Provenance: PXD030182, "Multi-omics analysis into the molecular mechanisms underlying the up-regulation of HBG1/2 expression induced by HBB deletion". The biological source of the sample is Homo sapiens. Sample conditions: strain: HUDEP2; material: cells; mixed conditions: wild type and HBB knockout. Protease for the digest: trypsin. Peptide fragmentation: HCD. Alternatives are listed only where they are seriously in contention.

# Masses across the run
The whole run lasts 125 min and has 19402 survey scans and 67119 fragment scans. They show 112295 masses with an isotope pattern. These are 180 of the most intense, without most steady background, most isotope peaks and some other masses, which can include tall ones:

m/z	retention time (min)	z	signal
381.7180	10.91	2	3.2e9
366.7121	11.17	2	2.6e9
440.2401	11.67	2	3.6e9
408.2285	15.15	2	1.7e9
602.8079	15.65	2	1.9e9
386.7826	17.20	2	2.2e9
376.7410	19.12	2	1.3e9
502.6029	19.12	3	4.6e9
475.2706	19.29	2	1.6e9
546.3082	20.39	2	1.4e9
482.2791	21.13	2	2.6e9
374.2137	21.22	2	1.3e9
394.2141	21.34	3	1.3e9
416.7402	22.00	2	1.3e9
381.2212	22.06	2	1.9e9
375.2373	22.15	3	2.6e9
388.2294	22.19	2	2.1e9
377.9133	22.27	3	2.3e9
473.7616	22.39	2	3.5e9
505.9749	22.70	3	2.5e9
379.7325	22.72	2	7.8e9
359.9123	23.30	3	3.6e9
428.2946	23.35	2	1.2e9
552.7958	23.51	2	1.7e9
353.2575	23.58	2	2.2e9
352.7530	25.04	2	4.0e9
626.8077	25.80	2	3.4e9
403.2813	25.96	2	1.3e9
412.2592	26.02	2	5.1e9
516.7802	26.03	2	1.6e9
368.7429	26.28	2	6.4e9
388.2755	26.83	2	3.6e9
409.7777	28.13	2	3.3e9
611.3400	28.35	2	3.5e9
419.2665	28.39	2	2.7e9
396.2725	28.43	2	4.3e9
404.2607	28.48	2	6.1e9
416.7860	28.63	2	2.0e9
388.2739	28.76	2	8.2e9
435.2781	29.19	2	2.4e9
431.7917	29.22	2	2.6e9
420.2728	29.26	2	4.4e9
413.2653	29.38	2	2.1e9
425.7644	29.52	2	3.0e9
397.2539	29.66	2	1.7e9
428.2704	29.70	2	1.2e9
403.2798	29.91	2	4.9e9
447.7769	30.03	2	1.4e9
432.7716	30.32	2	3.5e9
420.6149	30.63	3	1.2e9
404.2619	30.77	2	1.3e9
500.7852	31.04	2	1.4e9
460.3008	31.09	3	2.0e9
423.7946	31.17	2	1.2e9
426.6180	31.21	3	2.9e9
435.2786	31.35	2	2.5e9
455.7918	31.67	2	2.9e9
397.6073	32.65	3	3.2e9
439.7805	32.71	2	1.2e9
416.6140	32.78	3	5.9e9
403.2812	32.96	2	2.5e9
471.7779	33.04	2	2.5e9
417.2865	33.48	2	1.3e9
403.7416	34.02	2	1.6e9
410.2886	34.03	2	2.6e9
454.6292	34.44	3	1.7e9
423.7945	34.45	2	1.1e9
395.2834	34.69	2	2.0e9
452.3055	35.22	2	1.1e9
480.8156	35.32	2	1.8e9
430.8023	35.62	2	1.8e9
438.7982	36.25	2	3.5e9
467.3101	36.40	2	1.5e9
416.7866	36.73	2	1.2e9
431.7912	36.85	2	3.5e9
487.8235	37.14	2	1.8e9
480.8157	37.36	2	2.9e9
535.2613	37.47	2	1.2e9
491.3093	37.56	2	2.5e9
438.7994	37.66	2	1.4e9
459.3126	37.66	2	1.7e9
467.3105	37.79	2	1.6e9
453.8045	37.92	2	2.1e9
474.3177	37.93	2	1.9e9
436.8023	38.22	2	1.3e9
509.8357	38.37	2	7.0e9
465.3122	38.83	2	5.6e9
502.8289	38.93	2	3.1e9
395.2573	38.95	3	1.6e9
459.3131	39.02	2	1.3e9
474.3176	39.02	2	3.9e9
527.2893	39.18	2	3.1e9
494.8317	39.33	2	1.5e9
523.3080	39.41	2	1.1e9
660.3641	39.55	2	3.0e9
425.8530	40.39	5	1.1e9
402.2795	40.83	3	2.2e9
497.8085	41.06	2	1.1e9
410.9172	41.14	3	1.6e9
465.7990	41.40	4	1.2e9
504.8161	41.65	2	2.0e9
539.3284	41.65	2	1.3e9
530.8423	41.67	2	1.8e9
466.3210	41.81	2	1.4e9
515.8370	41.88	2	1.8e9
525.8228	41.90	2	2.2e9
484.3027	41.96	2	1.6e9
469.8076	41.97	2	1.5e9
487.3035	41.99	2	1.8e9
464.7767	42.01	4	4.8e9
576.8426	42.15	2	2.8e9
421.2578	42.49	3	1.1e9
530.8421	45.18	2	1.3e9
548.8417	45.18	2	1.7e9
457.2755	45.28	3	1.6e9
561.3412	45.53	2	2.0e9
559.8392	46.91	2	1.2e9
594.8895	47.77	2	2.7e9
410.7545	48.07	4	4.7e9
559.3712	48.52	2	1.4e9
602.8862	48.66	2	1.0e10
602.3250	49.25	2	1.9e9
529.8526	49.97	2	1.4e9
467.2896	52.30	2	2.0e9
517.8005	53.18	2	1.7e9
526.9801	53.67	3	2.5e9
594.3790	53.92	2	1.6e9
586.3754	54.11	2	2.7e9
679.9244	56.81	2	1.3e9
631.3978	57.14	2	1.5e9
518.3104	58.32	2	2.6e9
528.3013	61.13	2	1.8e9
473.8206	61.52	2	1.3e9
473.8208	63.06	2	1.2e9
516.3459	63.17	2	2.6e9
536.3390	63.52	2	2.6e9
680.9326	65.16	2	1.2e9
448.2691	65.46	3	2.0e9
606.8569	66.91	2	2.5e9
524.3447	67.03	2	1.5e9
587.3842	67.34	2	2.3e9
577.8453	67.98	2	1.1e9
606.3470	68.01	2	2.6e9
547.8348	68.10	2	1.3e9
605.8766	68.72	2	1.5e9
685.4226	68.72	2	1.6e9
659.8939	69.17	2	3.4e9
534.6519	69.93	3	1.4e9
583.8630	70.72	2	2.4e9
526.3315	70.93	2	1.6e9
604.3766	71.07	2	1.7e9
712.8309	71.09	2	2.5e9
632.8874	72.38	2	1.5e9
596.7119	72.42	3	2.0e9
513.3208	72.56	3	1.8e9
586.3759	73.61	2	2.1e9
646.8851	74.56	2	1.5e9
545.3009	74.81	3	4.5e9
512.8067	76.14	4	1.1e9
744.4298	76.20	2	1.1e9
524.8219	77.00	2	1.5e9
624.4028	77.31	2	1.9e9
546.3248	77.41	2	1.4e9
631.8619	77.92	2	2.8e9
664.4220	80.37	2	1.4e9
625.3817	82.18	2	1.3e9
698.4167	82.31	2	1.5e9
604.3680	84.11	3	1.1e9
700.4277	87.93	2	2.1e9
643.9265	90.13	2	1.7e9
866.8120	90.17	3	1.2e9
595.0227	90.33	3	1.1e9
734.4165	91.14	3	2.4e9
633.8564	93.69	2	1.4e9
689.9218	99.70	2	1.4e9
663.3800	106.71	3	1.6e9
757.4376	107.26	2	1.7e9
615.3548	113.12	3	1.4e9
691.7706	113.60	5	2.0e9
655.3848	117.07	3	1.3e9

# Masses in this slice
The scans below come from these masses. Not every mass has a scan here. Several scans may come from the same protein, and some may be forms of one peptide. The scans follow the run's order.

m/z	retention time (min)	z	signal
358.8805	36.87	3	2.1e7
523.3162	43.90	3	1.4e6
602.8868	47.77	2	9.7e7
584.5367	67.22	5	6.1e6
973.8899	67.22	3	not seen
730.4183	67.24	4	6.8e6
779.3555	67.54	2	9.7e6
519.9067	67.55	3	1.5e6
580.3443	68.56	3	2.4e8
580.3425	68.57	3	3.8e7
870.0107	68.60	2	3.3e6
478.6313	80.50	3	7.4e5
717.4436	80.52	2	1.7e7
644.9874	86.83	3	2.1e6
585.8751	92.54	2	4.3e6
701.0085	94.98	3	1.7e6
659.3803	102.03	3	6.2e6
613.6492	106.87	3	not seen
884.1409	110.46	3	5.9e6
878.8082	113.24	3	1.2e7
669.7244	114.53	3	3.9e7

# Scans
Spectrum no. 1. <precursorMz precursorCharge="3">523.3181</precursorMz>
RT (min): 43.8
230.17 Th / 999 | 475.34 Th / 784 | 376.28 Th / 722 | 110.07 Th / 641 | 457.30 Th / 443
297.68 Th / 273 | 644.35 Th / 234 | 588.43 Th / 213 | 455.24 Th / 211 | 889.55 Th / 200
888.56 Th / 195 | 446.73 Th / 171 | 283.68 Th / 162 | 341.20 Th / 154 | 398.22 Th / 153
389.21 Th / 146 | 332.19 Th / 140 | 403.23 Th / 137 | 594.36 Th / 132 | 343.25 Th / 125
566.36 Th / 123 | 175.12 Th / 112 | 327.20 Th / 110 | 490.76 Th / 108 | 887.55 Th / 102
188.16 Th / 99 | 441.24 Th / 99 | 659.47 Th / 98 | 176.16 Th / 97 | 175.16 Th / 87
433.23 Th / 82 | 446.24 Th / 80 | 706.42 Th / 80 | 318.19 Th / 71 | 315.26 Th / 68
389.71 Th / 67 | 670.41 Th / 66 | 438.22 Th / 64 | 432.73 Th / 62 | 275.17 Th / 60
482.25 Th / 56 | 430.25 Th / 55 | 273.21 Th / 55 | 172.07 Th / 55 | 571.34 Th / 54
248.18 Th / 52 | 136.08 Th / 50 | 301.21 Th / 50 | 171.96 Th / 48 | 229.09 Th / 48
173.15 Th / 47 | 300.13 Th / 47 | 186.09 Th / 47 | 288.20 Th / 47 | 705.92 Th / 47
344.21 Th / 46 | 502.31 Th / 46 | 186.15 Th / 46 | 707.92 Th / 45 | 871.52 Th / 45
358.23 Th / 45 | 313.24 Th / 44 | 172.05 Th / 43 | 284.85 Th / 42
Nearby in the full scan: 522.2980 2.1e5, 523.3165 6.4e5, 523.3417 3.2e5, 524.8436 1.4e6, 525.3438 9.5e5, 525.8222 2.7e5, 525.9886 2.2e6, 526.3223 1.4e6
Match: [TMT6plex]-INHSNNAIVK[TMT6plex] - very high
Explained peaks:
110.07 imm H
186.09 int. NA
229.09 int. NN
230.17 intact tag
297.68 b3++
300.13 int. NNA
315.26 a1
332.19 b4-H2O++
341.20 b4++
343.25 b1
376.28 y1
389.21 b5-H2O++
389.71 b5-NH3++
398.22 b5++
446.24 b6-H2O++
446.73 b6-NH3++
455.24 b6++
457.30 b2
475.34 y2
482.25 b7-NH3++
490.76 b7++
566.36 a3
588.43 y3
594.36 b3
659.47 y4
887.55 y6

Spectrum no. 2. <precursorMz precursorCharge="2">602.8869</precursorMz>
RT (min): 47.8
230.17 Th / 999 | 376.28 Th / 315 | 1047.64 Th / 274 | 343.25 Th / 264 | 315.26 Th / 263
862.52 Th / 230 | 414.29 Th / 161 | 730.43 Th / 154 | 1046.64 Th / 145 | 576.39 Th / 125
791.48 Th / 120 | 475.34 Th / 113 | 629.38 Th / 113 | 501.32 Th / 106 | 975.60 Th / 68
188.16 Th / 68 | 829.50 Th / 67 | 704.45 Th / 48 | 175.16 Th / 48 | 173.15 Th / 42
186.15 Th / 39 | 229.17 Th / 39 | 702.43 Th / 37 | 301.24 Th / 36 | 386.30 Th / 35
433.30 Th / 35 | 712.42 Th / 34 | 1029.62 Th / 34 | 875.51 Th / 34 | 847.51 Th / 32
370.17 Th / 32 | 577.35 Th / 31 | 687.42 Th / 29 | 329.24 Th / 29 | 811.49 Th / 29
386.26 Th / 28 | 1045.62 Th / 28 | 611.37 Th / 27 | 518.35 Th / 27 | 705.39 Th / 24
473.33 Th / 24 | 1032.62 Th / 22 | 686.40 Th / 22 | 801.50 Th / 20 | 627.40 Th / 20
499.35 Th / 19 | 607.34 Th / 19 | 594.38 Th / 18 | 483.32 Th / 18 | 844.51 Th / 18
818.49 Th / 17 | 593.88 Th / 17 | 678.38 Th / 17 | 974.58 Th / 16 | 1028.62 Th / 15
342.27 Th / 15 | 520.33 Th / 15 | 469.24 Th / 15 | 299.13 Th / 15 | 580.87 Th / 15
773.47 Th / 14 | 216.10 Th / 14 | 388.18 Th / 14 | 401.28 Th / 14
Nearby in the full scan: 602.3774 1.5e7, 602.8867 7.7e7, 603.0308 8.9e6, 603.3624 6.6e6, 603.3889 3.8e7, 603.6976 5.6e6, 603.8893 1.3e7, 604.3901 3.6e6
Match: [TMT6plex]-IASQTVK[TMT6plex] - very high
Explained peaks:
216.10 int. SQ
230.17 intact tag
315.26 a1
343.25 b1
376.28 y1
386.30 a2
388.18 int. ASQT
414.29 b2
473.33 a3
475.34 y2
483.32 b3-H2O
501.32 b3
576.39 y3
593.88 precursor-H2O++
594.38 precursor-NH3++
611.37 b4-H2O
629.38 b4
687.42 y4-NH3
702.43 a5
704.45 y4
712.42 b5-H2O
730.43 b5
773.47 y5-H2O
791.48 y5
811.49 b6-H2O
829.50 b6
844.51 y6-H2O
862.52 y6

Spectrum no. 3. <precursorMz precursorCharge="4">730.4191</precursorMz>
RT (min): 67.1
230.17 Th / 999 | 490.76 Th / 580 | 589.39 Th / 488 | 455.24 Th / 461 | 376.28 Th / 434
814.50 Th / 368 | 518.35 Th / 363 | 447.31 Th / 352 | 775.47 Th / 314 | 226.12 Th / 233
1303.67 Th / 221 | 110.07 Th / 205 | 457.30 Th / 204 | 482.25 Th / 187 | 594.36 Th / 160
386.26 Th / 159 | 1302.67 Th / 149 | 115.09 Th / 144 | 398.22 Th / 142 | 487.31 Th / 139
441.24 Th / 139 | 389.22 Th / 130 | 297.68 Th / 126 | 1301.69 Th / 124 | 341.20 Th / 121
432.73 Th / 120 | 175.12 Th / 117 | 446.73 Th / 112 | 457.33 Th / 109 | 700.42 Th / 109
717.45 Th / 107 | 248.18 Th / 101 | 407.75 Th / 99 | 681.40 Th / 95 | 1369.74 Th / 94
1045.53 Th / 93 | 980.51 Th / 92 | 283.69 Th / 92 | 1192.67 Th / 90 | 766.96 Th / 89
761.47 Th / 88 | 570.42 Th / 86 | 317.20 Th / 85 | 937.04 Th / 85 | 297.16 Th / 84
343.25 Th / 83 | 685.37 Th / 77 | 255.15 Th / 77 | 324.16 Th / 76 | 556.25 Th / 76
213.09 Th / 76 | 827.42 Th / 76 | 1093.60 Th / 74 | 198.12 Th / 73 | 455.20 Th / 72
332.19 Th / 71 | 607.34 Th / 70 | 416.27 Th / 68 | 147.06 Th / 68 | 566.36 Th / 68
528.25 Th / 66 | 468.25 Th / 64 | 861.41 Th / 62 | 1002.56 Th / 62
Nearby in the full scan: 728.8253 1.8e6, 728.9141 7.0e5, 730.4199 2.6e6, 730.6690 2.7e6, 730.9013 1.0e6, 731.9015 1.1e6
Relative to scan 1, this peptide measures about 1350.71 Da heavier. The peaks in common include scan 1's b2, b3, b3++, b4++, b5++, b6++, b7++ and y1.
Match: [TMT6plex]-INHSNNAIVK[TMT6plex]PPEMTPQAAAK[TMT6plex] - very high
Explained peaks:
110.07 imm H
198.12 int. PQ-CO
226.12 int. PQ
230.17 intact tag
297.16 int. PQA
297.68 b3++
324.16 int. PPE
332.19 b4-H2O++
341.20 b4++
343.25 b1
376.28 y1
389.22 b5-H2O++
398.22 b5++
407.75 y6++
446.73 b6-NH3++
447.31 y2
455.20 int. PPEM
455.24 b6++
457.30 b2
457.33 int. VK[TMT6plex]
482.25 b7-NH3++
490.76 b7++
518.35 y3
556.25 int. PPEMT
566.36 a3
570.42 int. IVK[TMT6plex]
589.39 y4
594.36 b3
681.40 b4
685.37 y11++
700.42 y5-NH3
717.45 y5
766.96 b10-NH3++
775.47 b10++
814.50 y6
937.04 b13++
980.51 b7
1002.56 b14++
1093.60 b8
1192.67 b9
1369.74 y11

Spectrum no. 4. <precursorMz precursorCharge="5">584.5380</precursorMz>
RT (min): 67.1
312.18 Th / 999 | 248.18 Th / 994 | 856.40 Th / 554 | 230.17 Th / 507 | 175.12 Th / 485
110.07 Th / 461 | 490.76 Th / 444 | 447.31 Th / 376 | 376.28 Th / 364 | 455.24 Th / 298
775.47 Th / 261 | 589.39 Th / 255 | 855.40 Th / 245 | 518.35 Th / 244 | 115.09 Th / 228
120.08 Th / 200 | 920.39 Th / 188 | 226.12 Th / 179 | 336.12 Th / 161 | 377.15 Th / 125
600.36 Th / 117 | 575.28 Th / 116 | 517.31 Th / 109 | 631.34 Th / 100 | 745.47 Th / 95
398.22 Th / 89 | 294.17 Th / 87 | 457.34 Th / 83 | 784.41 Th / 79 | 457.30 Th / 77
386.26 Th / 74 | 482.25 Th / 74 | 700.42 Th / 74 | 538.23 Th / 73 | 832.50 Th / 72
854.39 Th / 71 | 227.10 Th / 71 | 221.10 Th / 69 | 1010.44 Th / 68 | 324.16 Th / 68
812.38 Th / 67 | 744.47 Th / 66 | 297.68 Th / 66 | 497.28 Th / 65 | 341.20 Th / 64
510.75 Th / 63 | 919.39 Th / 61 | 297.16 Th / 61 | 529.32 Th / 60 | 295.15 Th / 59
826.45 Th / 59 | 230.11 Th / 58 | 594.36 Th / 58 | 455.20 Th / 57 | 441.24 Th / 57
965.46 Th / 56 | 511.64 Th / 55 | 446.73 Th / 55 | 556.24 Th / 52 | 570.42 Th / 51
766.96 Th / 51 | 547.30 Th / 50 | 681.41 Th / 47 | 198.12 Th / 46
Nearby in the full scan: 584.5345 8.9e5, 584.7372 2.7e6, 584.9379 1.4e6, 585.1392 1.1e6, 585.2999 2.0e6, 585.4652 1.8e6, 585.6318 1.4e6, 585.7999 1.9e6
Same neutral mass as scan 3, in a different charge state and at about the same time. Shared peaks include scan 3's b5++, b6++, b7++, b10++, y1, y2, y3 and y4.
Match: [TMT6plex]-INHSNNAIVK[TMT6plex]PPEMTPQAAAK[TMT6plex] - very high
Explained peaks:
110.07 imm H
230.17 intact tag
297.16 int. PQA
297.68 b3++
324.16 int. PPE
341.20 b4++
376.28 y1
398.22 b5++
446.73 b6-NH3++
447.31 y2
455.20 int. PPEM
455.24 b6++
457.30 b2
482.25 b7-NH3++
490.76 b7++
517.31 b10+++
518.35 y3
547.30 b8++
556.24 int. PPEMT
570.42 int. IVK[TMT6plex]
589.39 y4
594.36 b3
681.41 int. K[TMT6plex]PPE
700.42 y5-NH3
766.96 b10-NH3++
775.47 b10++

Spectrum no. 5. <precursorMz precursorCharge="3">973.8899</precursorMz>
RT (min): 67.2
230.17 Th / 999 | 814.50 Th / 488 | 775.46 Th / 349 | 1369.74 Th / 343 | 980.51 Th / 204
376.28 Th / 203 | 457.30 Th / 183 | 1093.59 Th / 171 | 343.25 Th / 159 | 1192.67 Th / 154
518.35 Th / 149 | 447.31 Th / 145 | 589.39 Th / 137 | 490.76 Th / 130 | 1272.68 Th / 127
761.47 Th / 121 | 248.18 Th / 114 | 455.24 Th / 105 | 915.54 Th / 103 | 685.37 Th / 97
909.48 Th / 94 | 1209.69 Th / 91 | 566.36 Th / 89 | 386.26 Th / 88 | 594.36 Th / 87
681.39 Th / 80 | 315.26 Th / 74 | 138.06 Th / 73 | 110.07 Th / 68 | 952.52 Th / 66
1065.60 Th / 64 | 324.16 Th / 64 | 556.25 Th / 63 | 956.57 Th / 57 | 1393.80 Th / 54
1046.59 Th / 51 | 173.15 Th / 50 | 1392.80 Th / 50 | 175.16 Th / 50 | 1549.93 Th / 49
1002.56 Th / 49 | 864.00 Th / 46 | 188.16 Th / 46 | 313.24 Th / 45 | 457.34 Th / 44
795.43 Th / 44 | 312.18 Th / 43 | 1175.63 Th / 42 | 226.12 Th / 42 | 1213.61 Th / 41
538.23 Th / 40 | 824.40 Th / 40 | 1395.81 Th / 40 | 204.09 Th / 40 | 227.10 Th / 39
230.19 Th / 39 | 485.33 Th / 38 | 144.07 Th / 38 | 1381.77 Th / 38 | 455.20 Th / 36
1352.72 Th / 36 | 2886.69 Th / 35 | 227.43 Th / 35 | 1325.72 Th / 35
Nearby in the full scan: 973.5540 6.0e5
Match: [TMT6plex]-INHSNNAIVK[TMT6plex]PPEMTPQAAAK[TMT6plex] via the M+1 peak - very high
Explained peaks:
110.07 imm H
226.12 int. PQ
227.10 int. PE
230.17 intact tag
315.26 a1
324.16 int. PPE
343.25 b1
376.28 y1
447.31 y2
455.24 b6++
457.30 b2
457.34 int. VK[TMT6plex]
490.76 b7++
518.35 y3
556.25 int. PPEMT
566.36 a3
589.39 y4
594.36 b3
681.39 b4
685.37 y11++
775.46 b10++
795.43 b5
814.50 y6
864.00 y12++
909.48 b6
915.54 y7
952.52 a7
980.51 b7
1002.56 b14++
1046.59 y8
1065.60 a8
1093.59 b8
1175.63 y9
1192.67 b9
1272.68 y10
1369.74 y11
1549.93 b10

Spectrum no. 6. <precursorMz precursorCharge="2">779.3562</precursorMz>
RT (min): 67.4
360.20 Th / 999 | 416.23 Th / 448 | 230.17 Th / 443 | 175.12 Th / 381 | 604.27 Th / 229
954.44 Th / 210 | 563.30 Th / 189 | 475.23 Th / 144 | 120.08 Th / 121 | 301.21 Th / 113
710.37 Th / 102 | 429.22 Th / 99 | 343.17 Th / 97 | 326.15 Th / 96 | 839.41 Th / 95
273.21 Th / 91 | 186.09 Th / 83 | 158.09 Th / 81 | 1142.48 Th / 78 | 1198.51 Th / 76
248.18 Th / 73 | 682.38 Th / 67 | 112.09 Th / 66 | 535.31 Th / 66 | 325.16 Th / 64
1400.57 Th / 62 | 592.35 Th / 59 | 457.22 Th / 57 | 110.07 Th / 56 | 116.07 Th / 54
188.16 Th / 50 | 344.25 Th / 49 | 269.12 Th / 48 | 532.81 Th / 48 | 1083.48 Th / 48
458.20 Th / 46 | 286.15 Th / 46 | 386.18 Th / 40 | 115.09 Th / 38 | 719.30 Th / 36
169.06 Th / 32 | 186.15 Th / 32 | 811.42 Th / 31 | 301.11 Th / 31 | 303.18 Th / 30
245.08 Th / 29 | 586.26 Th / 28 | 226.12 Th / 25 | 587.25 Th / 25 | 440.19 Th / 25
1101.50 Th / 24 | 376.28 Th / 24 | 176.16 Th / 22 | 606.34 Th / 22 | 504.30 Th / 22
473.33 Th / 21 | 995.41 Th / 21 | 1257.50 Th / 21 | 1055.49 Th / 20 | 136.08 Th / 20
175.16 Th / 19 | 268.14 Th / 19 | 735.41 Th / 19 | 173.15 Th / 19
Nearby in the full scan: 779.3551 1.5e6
Match: [TMT6plex]-ADFFEDEN[Deamidated]GQR - very high
Explained peaks:
112.09 imm R-NH3
120.08 imm F
158.09 y1-NH3
175.12 y1
186.09 int. GQ
230.17 intact tag
245.08 int. ED
273.21 a1
286.15 y2-NH3
301.11 int. N[Deamidated]GQ
301.21 b1
303.18 y2
343.17 y3-NH3
360.20 y3
416.23 b2
457.22 y4-H2O
458.20 y4-NH3
475.23 y4
535.31 a3
563.30 b3
586.26 y5-H2O
587.25 y5-NH3
604.27 y5
682.38 a4
710.37 b4
719.30 y6
811.42 a5
839.41 b5
954.44 b6
995.41 y8
1055.49 a7
1083.48 b7
1142.48 y9
1198.51 b8
1257.50 y10

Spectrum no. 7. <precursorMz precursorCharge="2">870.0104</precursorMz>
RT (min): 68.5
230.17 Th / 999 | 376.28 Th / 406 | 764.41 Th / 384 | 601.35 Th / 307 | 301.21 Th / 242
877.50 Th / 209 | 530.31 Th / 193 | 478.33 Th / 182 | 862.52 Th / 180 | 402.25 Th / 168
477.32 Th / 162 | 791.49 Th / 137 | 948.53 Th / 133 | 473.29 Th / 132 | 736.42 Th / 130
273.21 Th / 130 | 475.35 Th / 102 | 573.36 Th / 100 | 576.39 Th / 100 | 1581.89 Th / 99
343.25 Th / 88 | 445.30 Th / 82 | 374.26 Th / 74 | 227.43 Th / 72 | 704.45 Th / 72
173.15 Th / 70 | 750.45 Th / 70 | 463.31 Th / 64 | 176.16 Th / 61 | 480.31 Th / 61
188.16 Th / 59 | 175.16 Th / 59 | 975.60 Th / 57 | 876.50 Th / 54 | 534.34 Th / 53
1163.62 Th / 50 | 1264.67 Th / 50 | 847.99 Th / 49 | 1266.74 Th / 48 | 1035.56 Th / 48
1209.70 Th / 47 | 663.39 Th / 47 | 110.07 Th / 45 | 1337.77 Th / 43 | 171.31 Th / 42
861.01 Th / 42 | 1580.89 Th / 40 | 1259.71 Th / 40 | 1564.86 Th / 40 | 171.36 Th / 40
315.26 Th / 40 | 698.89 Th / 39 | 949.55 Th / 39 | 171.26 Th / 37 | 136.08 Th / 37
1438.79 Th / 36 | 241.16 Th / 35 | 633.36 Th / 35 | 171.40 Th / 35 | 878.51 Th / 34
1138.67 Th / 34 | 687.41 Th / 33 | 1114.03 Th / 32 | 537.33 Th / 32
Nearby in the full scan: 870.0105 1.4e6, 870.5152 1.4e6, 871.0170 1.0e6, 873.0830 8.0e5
Compared with scan 2, this peptide measures about 534.25 Da heavier. The peaks in common include that scan's y1, y2, y3, y4, y5 and y6. Moved by the same mass: scan 2's b1 to 877.50 (b7 here), b2 to 948.53 (b8 here), b3 to 1035.56 (b9 here), b4 to 1163.62 (b10 here), b5 to 1264.67 (b11 here).
Match: [TMT6plex]-ATAGAYIASQTVK[TMT6plex] - very high
Explained peaks:
136.08 imm Y
230.17 intact tag
273.21 a1
301.21 b1
374.26 a2
376.28 y1
402.25 b2
445.30 a3
473.29 b3
475.35 y2
530.31 b4
573.36 a5
576.39 y3
601.35 b5
704.45 y4
736.42 a6
764.41 b6
791.49 y5
861.01 precursor-H2O++
862.52 y6
877.50 b7
948.53 b8
975.60 y7
1035.56 b9
1138.67 y8
1163.62 b10
1209.70 y9
1264.67 b11
1266.74 y10
1337.77 y11
1438.79 y12

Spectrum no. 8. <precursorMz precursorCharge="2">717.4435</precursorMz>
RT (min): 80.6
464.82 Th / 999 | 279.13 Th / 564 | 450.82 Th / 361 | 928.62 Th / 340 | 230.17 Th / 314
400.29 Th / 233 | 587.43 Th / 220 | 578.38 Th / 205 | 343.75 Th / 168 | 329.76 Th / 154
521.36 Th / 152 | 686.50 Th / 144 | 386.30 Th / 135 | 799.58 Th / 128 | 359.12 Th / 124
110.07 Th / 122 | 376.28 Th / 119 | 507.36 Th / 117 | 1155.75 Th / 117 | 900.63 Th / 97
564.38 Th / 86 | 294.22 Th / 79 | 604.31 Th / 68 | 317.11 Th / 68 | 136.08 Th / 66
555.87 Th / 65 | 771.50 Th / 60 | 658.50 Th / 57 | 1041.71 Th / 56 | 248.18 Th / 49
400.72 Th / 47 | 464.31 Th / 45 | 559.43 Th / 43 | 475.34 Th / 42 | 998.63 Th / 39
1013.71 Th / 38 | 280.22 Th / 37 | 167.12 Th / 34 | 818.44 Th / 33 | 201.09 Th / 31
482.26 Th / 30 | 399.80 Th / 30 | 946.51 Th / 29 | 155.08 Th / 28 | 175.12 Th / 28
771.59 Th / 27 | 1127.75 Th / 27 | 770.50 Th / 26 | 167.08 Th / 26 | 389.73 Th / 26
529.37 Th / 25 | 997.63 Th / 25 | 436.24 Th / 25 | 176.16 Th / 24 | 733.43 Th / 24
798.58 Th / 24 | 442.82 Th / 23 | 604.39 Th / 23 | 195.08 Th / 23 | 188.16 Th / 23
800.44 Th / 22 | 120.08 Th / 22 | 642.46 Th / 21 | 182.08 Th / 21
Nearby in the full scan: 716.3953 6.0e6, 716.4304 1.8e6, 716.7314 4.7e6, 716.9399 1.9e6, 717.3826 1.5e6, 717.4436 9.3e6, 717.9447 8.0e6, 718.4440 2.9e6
Match: [TMT6plex]-K[TMT6plex]VIEINPY - very high
Explained peaks:
136.08 imm Y
182.08 y1
230.17 intact tag
279.13 y2
464.82 b4++
521.36 b5++
559.43 a1
578.38 b6++
587.43 b1
658.50 a2
686.50 b2
771.59 a3
799.58 b3
900.63 a4
928.62 b4
1013.71 a5
1041.71 b5
1127.75 a6
1155.75 b6

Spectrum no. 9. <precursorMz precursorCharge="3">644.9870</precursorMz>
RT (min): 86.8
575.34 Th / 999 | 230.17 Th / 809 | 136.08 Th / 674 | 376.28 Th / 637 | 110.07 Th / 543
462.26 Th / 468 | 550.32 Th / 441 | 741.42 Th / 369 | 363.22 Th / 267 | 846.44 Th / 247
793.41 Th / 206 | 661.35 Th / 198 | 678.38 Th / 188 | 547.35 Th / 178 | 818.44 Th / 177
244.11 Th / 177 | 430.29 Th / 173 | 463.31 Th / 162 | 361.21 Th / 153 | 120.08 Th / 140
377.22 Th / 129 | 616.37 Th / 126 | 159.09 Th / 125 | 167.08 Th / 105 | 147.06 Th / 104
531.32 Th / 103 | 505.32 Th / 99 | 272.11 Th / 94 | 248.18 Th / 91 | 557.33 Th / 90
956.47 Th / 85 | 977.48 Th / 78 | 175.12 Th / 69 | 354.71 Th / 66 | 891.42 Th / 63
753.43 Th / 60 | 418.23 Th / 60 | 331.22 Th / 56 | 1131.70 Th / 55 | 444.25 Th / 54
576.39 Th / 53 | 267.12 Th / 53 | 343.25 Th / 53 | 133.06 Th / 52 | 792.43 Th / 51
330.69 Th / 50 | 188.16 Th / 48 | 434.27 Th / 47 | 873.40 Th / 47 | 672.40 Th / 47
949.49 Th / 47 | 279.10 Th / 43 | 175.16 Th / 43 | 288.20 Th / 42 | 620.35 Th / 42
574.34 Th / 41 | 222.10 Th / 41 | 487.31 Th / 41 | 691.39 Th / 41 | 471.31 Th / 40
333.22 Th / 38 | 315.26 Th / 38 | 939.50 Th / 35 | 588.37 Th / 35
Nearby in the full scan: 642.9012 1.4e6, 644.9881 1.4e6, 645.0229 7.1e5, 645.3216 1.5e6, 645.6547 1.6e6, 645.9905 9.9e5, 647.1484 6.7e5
Match: [+229.1629]-MTLPC[+71.0371]MYDQC[+71.0371]K[+229.1629] - high
Explained peaks:
136.08 imm Y
230.17 intact tag
244.11 int. PC[+71.0371]-CO
272.11 int. PC[+71.0371]
279.10 int. YD
333.22 a1
361.21 b1
376.28 y1
434.27 a2
444.25 b2-H2O
462.26 b2
547.35 a3
550.32 y2
557.33 b3-H2O
575.34 b3
661.35 y3-NH3
672.40 b4
678.38 y3
793.41 y4
818.44 a5
846.44 b5
949.49 a6
956.47 y5
977.48 b6
Another precursor seems to contribute: [TMT6plex]-TVWHIQFTADEK[TMT6plex] [z=3] - b2 430.29, y2 505.32, b3 616.37, y3 620.35, y4 691.39, b4 753.43, y5 792.43, y6 939.50

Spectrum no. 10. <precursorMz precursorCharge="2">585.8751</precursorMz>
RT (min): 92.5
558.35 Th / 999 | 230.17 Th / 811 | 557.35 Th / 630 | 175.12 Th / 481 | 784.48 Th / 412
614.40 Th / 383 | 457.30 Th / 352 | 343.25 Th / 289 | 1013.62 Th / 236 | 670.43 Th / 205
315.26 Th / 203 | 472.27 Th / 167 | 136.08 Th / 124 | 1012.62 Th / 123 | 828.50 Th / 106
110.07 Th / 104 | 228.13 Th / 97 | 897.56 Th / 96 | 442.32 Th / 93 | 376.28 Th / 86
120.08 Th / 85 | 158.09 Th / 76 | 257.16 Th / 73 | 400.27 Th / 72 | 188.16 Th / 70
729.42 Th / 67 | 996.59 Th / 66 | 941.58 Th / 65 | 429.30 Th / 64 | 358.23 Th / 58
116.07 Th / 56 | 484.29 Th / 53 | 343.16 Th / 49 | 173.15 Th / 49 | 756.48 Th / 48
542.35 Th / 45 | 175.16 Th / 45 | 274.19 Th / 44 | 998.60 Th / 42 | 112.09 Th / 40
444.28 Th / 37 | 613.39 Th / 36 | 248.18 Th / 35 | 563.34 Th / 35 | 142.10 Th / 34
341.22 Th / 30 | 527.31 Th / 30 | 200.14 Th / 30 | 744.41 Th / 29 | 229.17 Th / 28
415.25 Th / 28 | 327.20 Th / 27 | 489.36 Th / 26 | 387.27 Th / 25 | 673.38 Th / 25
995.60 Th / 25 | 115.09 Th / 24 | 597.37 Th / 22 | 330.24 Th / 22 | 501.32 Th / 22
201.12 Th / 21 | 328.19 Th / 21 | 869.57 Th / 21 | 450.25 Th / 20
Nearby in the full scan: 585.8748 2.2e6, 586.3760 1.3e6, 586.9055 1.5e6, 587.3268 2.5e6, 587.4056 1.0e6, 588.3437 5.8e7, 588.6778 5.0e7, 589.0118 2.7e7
Match: [TMT6plex]-LVDINLVR - very high
Explained peaks:
112.09 imm R-NH3
158.09 y1-NH3
175.12 y1
200.14 int. IN-CO
228.13 int. IN
230.17 intact tag
257.16 y2-NH3
274.19 y2
315.26 a1
327.20 int. NLV
328.19 int. VDI
341.22 int. INL
343.16 int. DIN
343.25 b1
387.27 y3
442.32 b2
484.29 y4-NH3
501.32 y4
557.35 b3
597.37 y5-NH3
614.40 y5
670.43 b4
729.42 y6
756.48 a5
784.48 b5
828.50 y7
869.57 a6
897.56 b6

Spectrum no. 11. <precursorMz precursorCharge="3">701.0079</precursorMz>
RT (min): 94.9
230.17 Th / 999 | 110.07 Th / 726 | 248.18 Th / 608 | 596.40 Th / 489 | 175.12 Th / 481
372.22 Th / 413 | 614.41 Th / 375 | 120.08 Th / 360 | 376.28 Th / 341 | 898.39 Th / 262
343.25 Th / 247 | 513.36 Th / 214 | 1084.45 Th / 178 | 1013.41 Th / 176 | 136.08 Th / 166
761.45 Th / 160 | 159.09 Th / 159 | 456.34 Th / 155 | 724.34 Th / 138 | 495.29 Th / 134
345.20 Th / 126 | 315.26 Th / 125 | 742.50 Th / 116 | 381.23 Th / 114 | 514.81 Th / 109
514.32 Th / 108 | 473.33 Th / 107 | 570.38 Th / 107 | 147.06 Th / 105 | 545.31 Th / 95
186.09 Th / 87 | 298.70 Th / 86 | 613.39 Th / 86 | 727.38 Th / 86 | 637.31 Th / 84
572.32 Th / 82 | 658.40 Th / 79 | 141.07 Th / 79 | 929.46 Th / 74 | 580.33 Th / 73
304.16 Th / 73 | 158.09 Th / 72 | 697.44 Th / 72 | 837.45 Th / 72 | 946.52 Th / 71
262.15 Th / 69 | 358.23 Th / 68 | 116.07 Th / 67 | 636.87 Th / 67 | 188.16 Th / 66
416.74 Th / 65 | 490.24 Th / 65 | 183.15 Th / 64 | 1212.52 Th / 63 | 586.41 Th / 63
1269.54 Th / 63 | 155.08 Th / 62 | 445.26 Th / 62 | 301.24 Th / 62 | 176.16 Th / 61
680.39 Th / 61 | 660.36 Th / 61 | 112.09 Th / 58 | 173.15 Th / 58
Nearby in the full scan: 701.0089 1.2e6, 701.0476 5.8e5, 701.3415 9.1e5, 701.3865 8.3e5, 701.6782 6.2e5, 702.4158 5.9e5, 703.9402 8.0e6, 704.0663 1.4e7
Match: [+229.1629]-LLGTM[+15.9949]AGGAADC[+71.0371]SFWER - high
Explained peaks:
112.09 imm R-NH3
120.08 imm F
158.09 y1-NH3
159.09 imm W
175.12 y1
186.09 int. AGG
230.17 intact tag
304.16 y2
315.26 a1
343.25 b1
456.34 b2
490.24 y3
513.36 b3
586.41 a4
596.40 b4-H2O
614.41 b4
637.31 y4
697.44 b5-CH4SO
724.34 y5
761.45 b5
898.39 y6
946.52 b8
1013.41 y7
1084.45 y8
1212.52 y10
1269.54 y11

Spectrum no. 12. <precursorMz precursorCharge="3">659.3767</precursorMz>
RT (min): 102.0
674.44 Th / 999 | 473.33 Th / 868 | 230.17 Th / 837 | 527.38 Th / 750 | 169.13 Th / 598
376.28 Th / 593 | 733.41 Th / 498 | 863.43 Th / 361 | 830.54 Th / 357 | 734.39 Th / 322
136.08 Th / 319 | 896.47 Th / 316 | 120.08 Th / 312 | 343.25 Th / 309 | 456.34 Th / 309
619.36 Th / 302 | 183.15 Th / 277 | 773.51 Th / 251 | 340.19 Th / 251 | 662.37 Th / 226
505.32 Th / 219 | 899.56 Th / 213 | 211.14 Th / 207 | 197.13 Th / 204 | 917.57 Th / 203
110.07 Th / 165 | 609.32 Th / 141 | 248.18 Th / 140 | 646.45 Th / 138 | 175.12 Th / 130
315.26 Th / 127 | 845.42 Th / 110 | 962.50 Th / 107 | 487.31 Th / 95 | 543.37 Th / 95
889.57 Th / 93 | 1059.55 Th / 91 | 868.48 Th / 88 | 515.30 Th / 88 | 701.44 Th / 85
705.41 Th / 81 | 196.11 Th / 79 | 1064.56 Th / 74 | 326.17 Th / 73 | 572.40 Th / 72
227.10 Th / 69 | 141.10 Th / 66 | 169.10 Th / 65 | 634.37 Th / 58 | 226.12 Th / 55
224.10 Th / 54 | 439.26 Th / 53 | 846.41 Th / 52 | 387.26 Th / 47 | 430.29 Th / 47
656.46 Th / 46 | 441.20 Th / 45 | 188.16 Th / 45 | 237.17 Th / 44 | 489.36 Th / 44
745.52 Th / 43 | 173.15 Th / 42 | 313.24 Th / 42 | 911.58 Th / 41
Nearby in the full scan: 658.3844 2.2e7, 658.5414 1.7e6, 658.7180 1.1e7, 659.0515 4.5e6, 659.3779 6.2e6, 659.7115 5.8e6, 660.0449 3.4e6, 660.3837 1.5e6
Match: [TMT6plex]-IIAFVGSPVEDNEK[TMT6plex] - very high
Explained peaks:
120.08 imm F
169.13 int. PV-CO
197.13 int. PV
230.17 intact tag
315.26 a1
326.17 int. PVE
343.25 b1
376.28 y1
441.20 int. PVED
456.34 b2
487.31 y2-H2O
505.32 y2
527.38 b3
619.36 y3
646.45 a4
674.44 b4
734.39 y4
745.52 a5
773.51 b5
830.54 b6
845.42 y5-H2O
846.41 y5-NH3
863.43 y5
889.57 a7
899.56 b7-H2O
917.57 b7
962.50 y6
1059.55 y7

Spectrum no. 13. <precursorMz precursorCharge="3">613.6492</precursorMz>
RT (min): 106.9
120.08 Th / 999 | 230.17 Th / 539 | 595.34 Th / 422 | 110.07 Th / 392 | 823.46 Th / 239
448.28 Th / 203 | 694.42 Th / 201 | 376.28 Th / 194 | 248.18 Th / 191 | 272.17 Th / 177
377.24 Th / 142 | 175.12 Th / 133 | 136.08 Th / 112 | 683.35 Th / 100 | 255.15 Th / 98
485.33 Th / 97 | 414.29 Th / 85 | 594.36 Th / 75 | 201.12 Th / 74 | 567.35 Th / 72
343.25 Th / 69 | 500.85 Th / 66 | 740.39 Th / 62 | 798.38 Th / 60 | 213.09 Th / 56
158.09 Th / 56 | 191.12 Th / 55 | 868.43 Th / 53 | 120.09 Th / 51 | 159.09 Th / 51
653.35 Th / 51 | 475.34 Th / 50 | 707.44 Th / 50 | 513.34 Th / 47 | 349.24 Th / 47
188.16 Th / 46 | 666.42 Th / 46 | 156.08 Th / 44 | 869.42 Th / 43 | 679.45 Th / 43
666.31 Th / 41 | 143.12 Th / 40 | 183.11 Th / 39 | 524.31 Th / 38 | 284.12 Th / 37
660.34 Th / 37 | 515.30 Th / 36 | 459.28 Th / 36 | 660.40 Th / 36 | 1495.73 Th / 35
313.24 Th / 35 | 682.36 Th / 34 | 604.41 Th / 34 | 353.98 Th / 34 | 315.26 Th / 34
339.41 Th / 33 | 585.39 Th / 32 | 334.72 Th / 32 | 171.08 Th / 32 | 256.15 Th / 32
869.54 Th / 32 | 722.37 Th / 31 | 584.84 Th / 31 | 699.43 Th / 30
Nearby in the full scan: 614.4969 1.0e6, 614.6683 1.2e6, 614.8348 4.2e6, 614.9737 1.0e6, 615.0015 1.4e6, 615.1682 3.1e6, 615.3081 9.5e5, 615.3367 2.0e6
Match: [TMT6plex]-FAFVEFADQN[Ammonia-loss]SVPR - low or [TMT6plex]-FAFVEFADQ[Ammonia-loss]NSVPR - very low
The doubt is over which residue is modified.
Explained peaks (top candidate):
120.08 imm F
158.09 y1-NH3
175.12 y1
230.17 intact tag
255.15 y2-NH3
272.17 y2
284.12 int. N[Ammonia-loss]SV
349.24 a1
377.24 b1
448.28 b2
567.35 a3
595.34 b3
666.31 y6-NH3
666.42 a4
683.35 y6
694.42 b4
798.38 y7
823.46 b5
869.42 y8

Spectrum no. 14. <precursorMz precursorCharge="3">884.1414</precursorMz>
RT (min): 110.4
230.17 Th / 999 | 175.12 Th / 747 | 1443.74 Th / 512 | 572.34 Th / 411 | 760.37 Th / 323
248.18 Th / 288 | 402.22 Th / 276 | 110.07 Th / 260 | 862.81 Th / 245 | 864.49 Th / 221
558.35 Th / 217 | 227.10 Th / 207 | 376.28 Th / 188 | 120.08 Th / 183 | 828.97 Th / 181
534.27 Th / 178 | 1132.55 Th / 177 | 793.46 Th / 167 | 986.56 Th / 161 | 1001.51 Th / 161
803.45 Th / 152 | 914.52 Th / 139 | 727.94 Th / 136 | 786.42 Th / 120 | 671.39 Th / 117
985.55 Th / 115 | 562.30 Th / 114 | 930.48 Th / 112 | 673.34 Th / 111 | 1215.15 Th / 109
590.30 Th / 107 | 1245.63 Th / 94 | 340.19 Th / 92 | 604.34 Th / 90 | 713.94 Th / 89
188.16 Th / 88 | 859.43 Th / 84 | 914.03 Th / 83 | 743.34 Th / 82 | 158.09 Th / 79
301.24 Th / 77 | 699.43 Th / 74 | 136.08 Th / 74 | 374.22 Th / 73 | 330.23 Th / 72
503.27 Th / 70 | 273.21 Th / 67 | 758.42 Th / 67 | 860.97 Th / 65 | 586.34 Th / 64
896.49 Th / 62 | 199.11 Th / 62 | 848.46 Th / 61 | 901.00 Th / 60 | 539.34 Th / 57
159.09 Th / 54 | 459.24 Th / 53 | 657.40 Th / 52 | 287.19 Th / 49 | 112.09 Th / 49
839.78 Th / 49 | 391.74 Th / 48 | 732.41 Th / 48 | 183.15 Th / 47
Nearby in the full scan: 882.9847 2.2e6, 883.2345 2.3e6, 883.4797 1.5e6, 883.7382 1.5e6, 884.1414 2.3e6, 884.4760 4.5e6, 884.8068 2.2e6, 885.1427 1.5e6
Match: [TMT6plex]-GDTSM[Oxidation]LK[TMT6plex]PTLMAAVPEIMDR - very high
Explained peaks:
112.09 imm R-NH3
158.09 y1-NH3
175.12 y1
230.17 intact tag
287.19 b1
340.19 int. PEI
374.22 a2
402.22 b2
503.27 b3
534.27 y4
562.30 a4
590.30 b4
604.34 b7++
673.34 b5-CH4SO
743.34 y6-NH3
760.37 y6
786.42 b6-CH4SO
859.43 y7
860.97 b12++
862.81 precursor-CH4SO+++
896.49 b13++
901.00 y14++
930.48 y8
985.55 b15-H2O++
1001.51 y9
1132.55 y10
1245.63 y11
1443.74 y13

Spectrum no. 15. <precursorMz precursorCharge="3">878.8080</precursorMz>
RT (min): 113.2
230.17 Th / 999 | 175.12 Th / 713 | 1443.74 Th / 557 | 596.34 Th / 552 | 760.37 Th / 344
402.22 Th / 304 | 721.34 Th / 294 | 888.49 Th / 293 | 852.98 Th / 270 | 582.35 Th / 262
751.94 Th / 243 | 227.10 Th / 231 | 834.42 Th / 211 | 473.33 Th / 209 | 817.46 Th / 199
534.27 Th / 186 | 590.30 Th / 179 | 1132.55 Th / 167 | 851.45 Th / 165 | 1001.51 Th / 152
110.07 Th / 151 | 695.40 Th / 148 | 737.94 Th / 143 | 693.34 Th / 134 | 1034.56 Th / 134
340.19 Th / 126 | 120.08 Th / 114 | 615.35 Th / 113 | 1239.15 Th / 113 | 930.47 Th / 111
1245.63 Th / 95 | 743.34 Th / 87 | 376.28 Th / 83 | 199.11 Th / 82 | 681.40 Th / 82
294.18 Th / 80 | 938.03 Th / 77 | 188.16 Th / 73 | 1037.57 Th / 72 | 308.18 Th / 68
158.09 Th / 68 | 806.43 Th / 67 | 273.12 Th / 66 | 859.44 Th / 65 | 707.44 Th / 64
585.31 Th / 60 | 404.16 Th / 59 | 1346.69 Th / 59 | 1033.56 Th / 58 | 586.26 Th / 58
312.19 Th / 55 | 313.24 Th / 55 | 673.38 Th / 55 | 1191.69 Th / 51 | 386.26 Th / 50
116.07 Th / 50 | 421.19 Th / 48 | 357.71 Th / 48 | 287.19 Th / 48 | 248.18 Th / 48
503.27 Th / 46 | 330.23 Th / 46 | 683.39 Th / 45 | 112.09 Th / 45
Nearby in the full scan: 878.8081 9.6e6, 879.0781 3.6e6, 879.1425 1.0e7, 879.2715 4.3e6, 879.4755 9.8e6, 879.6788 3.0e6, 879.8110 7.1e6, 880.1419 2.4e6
Relative to scan 14, this peptide measures about 16.00 Da lighter. Shared peaks include scan 14's y4, y6, y7, y8, y9, y10, y11 and y13. Shifted by that mass, divided by the ion's charge: scan 14's b7++ to 596.34, b12++ to 852.98, b13++ to 888.49.
Match: [TMT6plex]-GDTSMLK[TMT6plex]PTLMAAVPEIMDR - very high
Explained peaks:
112.09 imm R-NH3
158.09 y1-NH3
175.12 y1
199.11 int. PT
227.10 int. PE
230.17 intact tag
273.12 y2-NH3
287.19 b1
294.18 int. PTL-H2O
312.19 int. PTL
340.19 int. PEI
402.22 b2
404.16 y3-NH3
421.19 y3
503.27 b3
534.27 y4
585.31 int. PTLMAA
586.26 int. PEIMD
590.30 b4
596.34 b7++
693.34 a5
695.40 b9++
721.34 b5
743.34 y6-NH3
751.94 b10++
760.37 y6
806.43 a6
817.46 b11++
834.42 b6
852.98 b12++
859.44 y7
888.49 b13++
930.47 y8
938.03 b14++
1001.51 y9
1132.55 y10
1191.69 b7
1245.63 y11
1346.69 y12
1443.74 y13

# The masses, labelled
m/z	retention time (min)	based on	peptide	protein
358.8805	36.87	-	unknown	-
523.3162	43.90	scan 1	[TMT6plex]-INHSNNAIVK[TMT6plex]	SREK1
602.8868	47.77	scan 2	[TMT6plex]-IASQTVK[TMT6plex]	PSMB5
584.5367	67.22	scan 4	[TMT6plex]-INHSNNAIVK[TMT6plex]PPEMTPQAAAK[TMT6plex]	SREK1
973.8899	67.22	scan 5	[TMT6plex]-INHSNNAIVK[TMT6plex]PPEMTPQAAAK[TMT6plex] via the M+1 peak	SREK1
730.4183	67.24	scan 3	[TMT6plex]-INHSNNAIVK[TMT6plex]PPEMTPQAAAK[TMT6plex]	SREK1
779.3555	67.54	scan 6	[TMT6plex]-ADFFEDEN[Deamidated]GQR	ACSL3
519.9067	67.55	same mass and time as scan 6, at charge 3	[TMT6plex]-ADFFEDEN[Deamidated]GQR	ACSL3
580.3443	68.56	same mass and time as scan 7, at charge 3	[TMT6plex]-ATAGAYIASQTVK[TMT6plex]	PSMB5
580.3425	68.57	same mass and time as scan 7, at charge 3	[TMT6plex]-ATAGAYIASQTVK[TMT6plex]	PSMB5
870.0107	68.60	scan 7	[TMT6plex]-ATAGAYIASQTVK[TMT6plex]	PSMB5
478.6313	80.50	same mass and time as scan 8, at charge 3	[TMT6plex]-K[TMT6plex]VIEINPY	PSMB5 (or a close relative)
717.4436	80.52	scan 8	[TMT6plex]-K[TMT6plex]VIEINPY	PSMB5 (or a close relative)
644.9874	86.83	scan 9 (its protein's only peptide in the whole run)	[+229.1629]-MTLPC[+71.0371]MYDQC[+71.0371]K[+229.1629]	NR3C1 (rests on one peptide)
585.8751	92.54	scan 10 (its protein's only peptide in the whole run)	[TMT6plex]-LVDINLVR	FBXO38 (rests on one peptide)
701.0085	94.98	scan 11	[+229.1629]-LLGTM[+15.9949]AGGAADC[+71.0371]SFWER	PSMB5
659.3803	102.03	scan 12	[TMT6plex]-IIAFVGSPVEDNEK[TMT6plex]	PSMD4
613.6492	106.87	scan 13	[TMT6plex]-FAFVEFADQN[Ammonia-loss]SVPR (only a guess)	SREK1, if the peptide is right
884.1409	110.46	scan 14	[TMT6plex]-GDTSM[Oxidation]LK[TMT6plex]PTLMAAVPEIMDR	ACSL3
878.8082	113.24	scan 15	[TMT6plex]-GDTSMLK[TMT6plex]PTLMAAVPEIMDR	ACSL3
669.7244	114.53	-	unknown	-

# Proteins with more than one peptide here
- Scans 1, 3, 4 and 5: 2 peptides of Splicing regulatory glutamine/lysine-rich protein 1 (SREK1, Q8WXA9). These scans cover residues 137-157 of its 508 residues. Scan 13 may belong here too.
- Scans 2, 7, 8 and 11: 4 peptides of Proteasome subunit beta type-5 (PSMB5, P28074). These scans cover residues 79-116 of its 263 residues. 1 of the peptides could also come from a close relative.
- Scans 6, 14 and 15: 2 peptides of Fatty acid CoA ligase Acsl3 (ACSL3, O95573). These scans cover residues 370-389 and 548-558 of its 720 residues.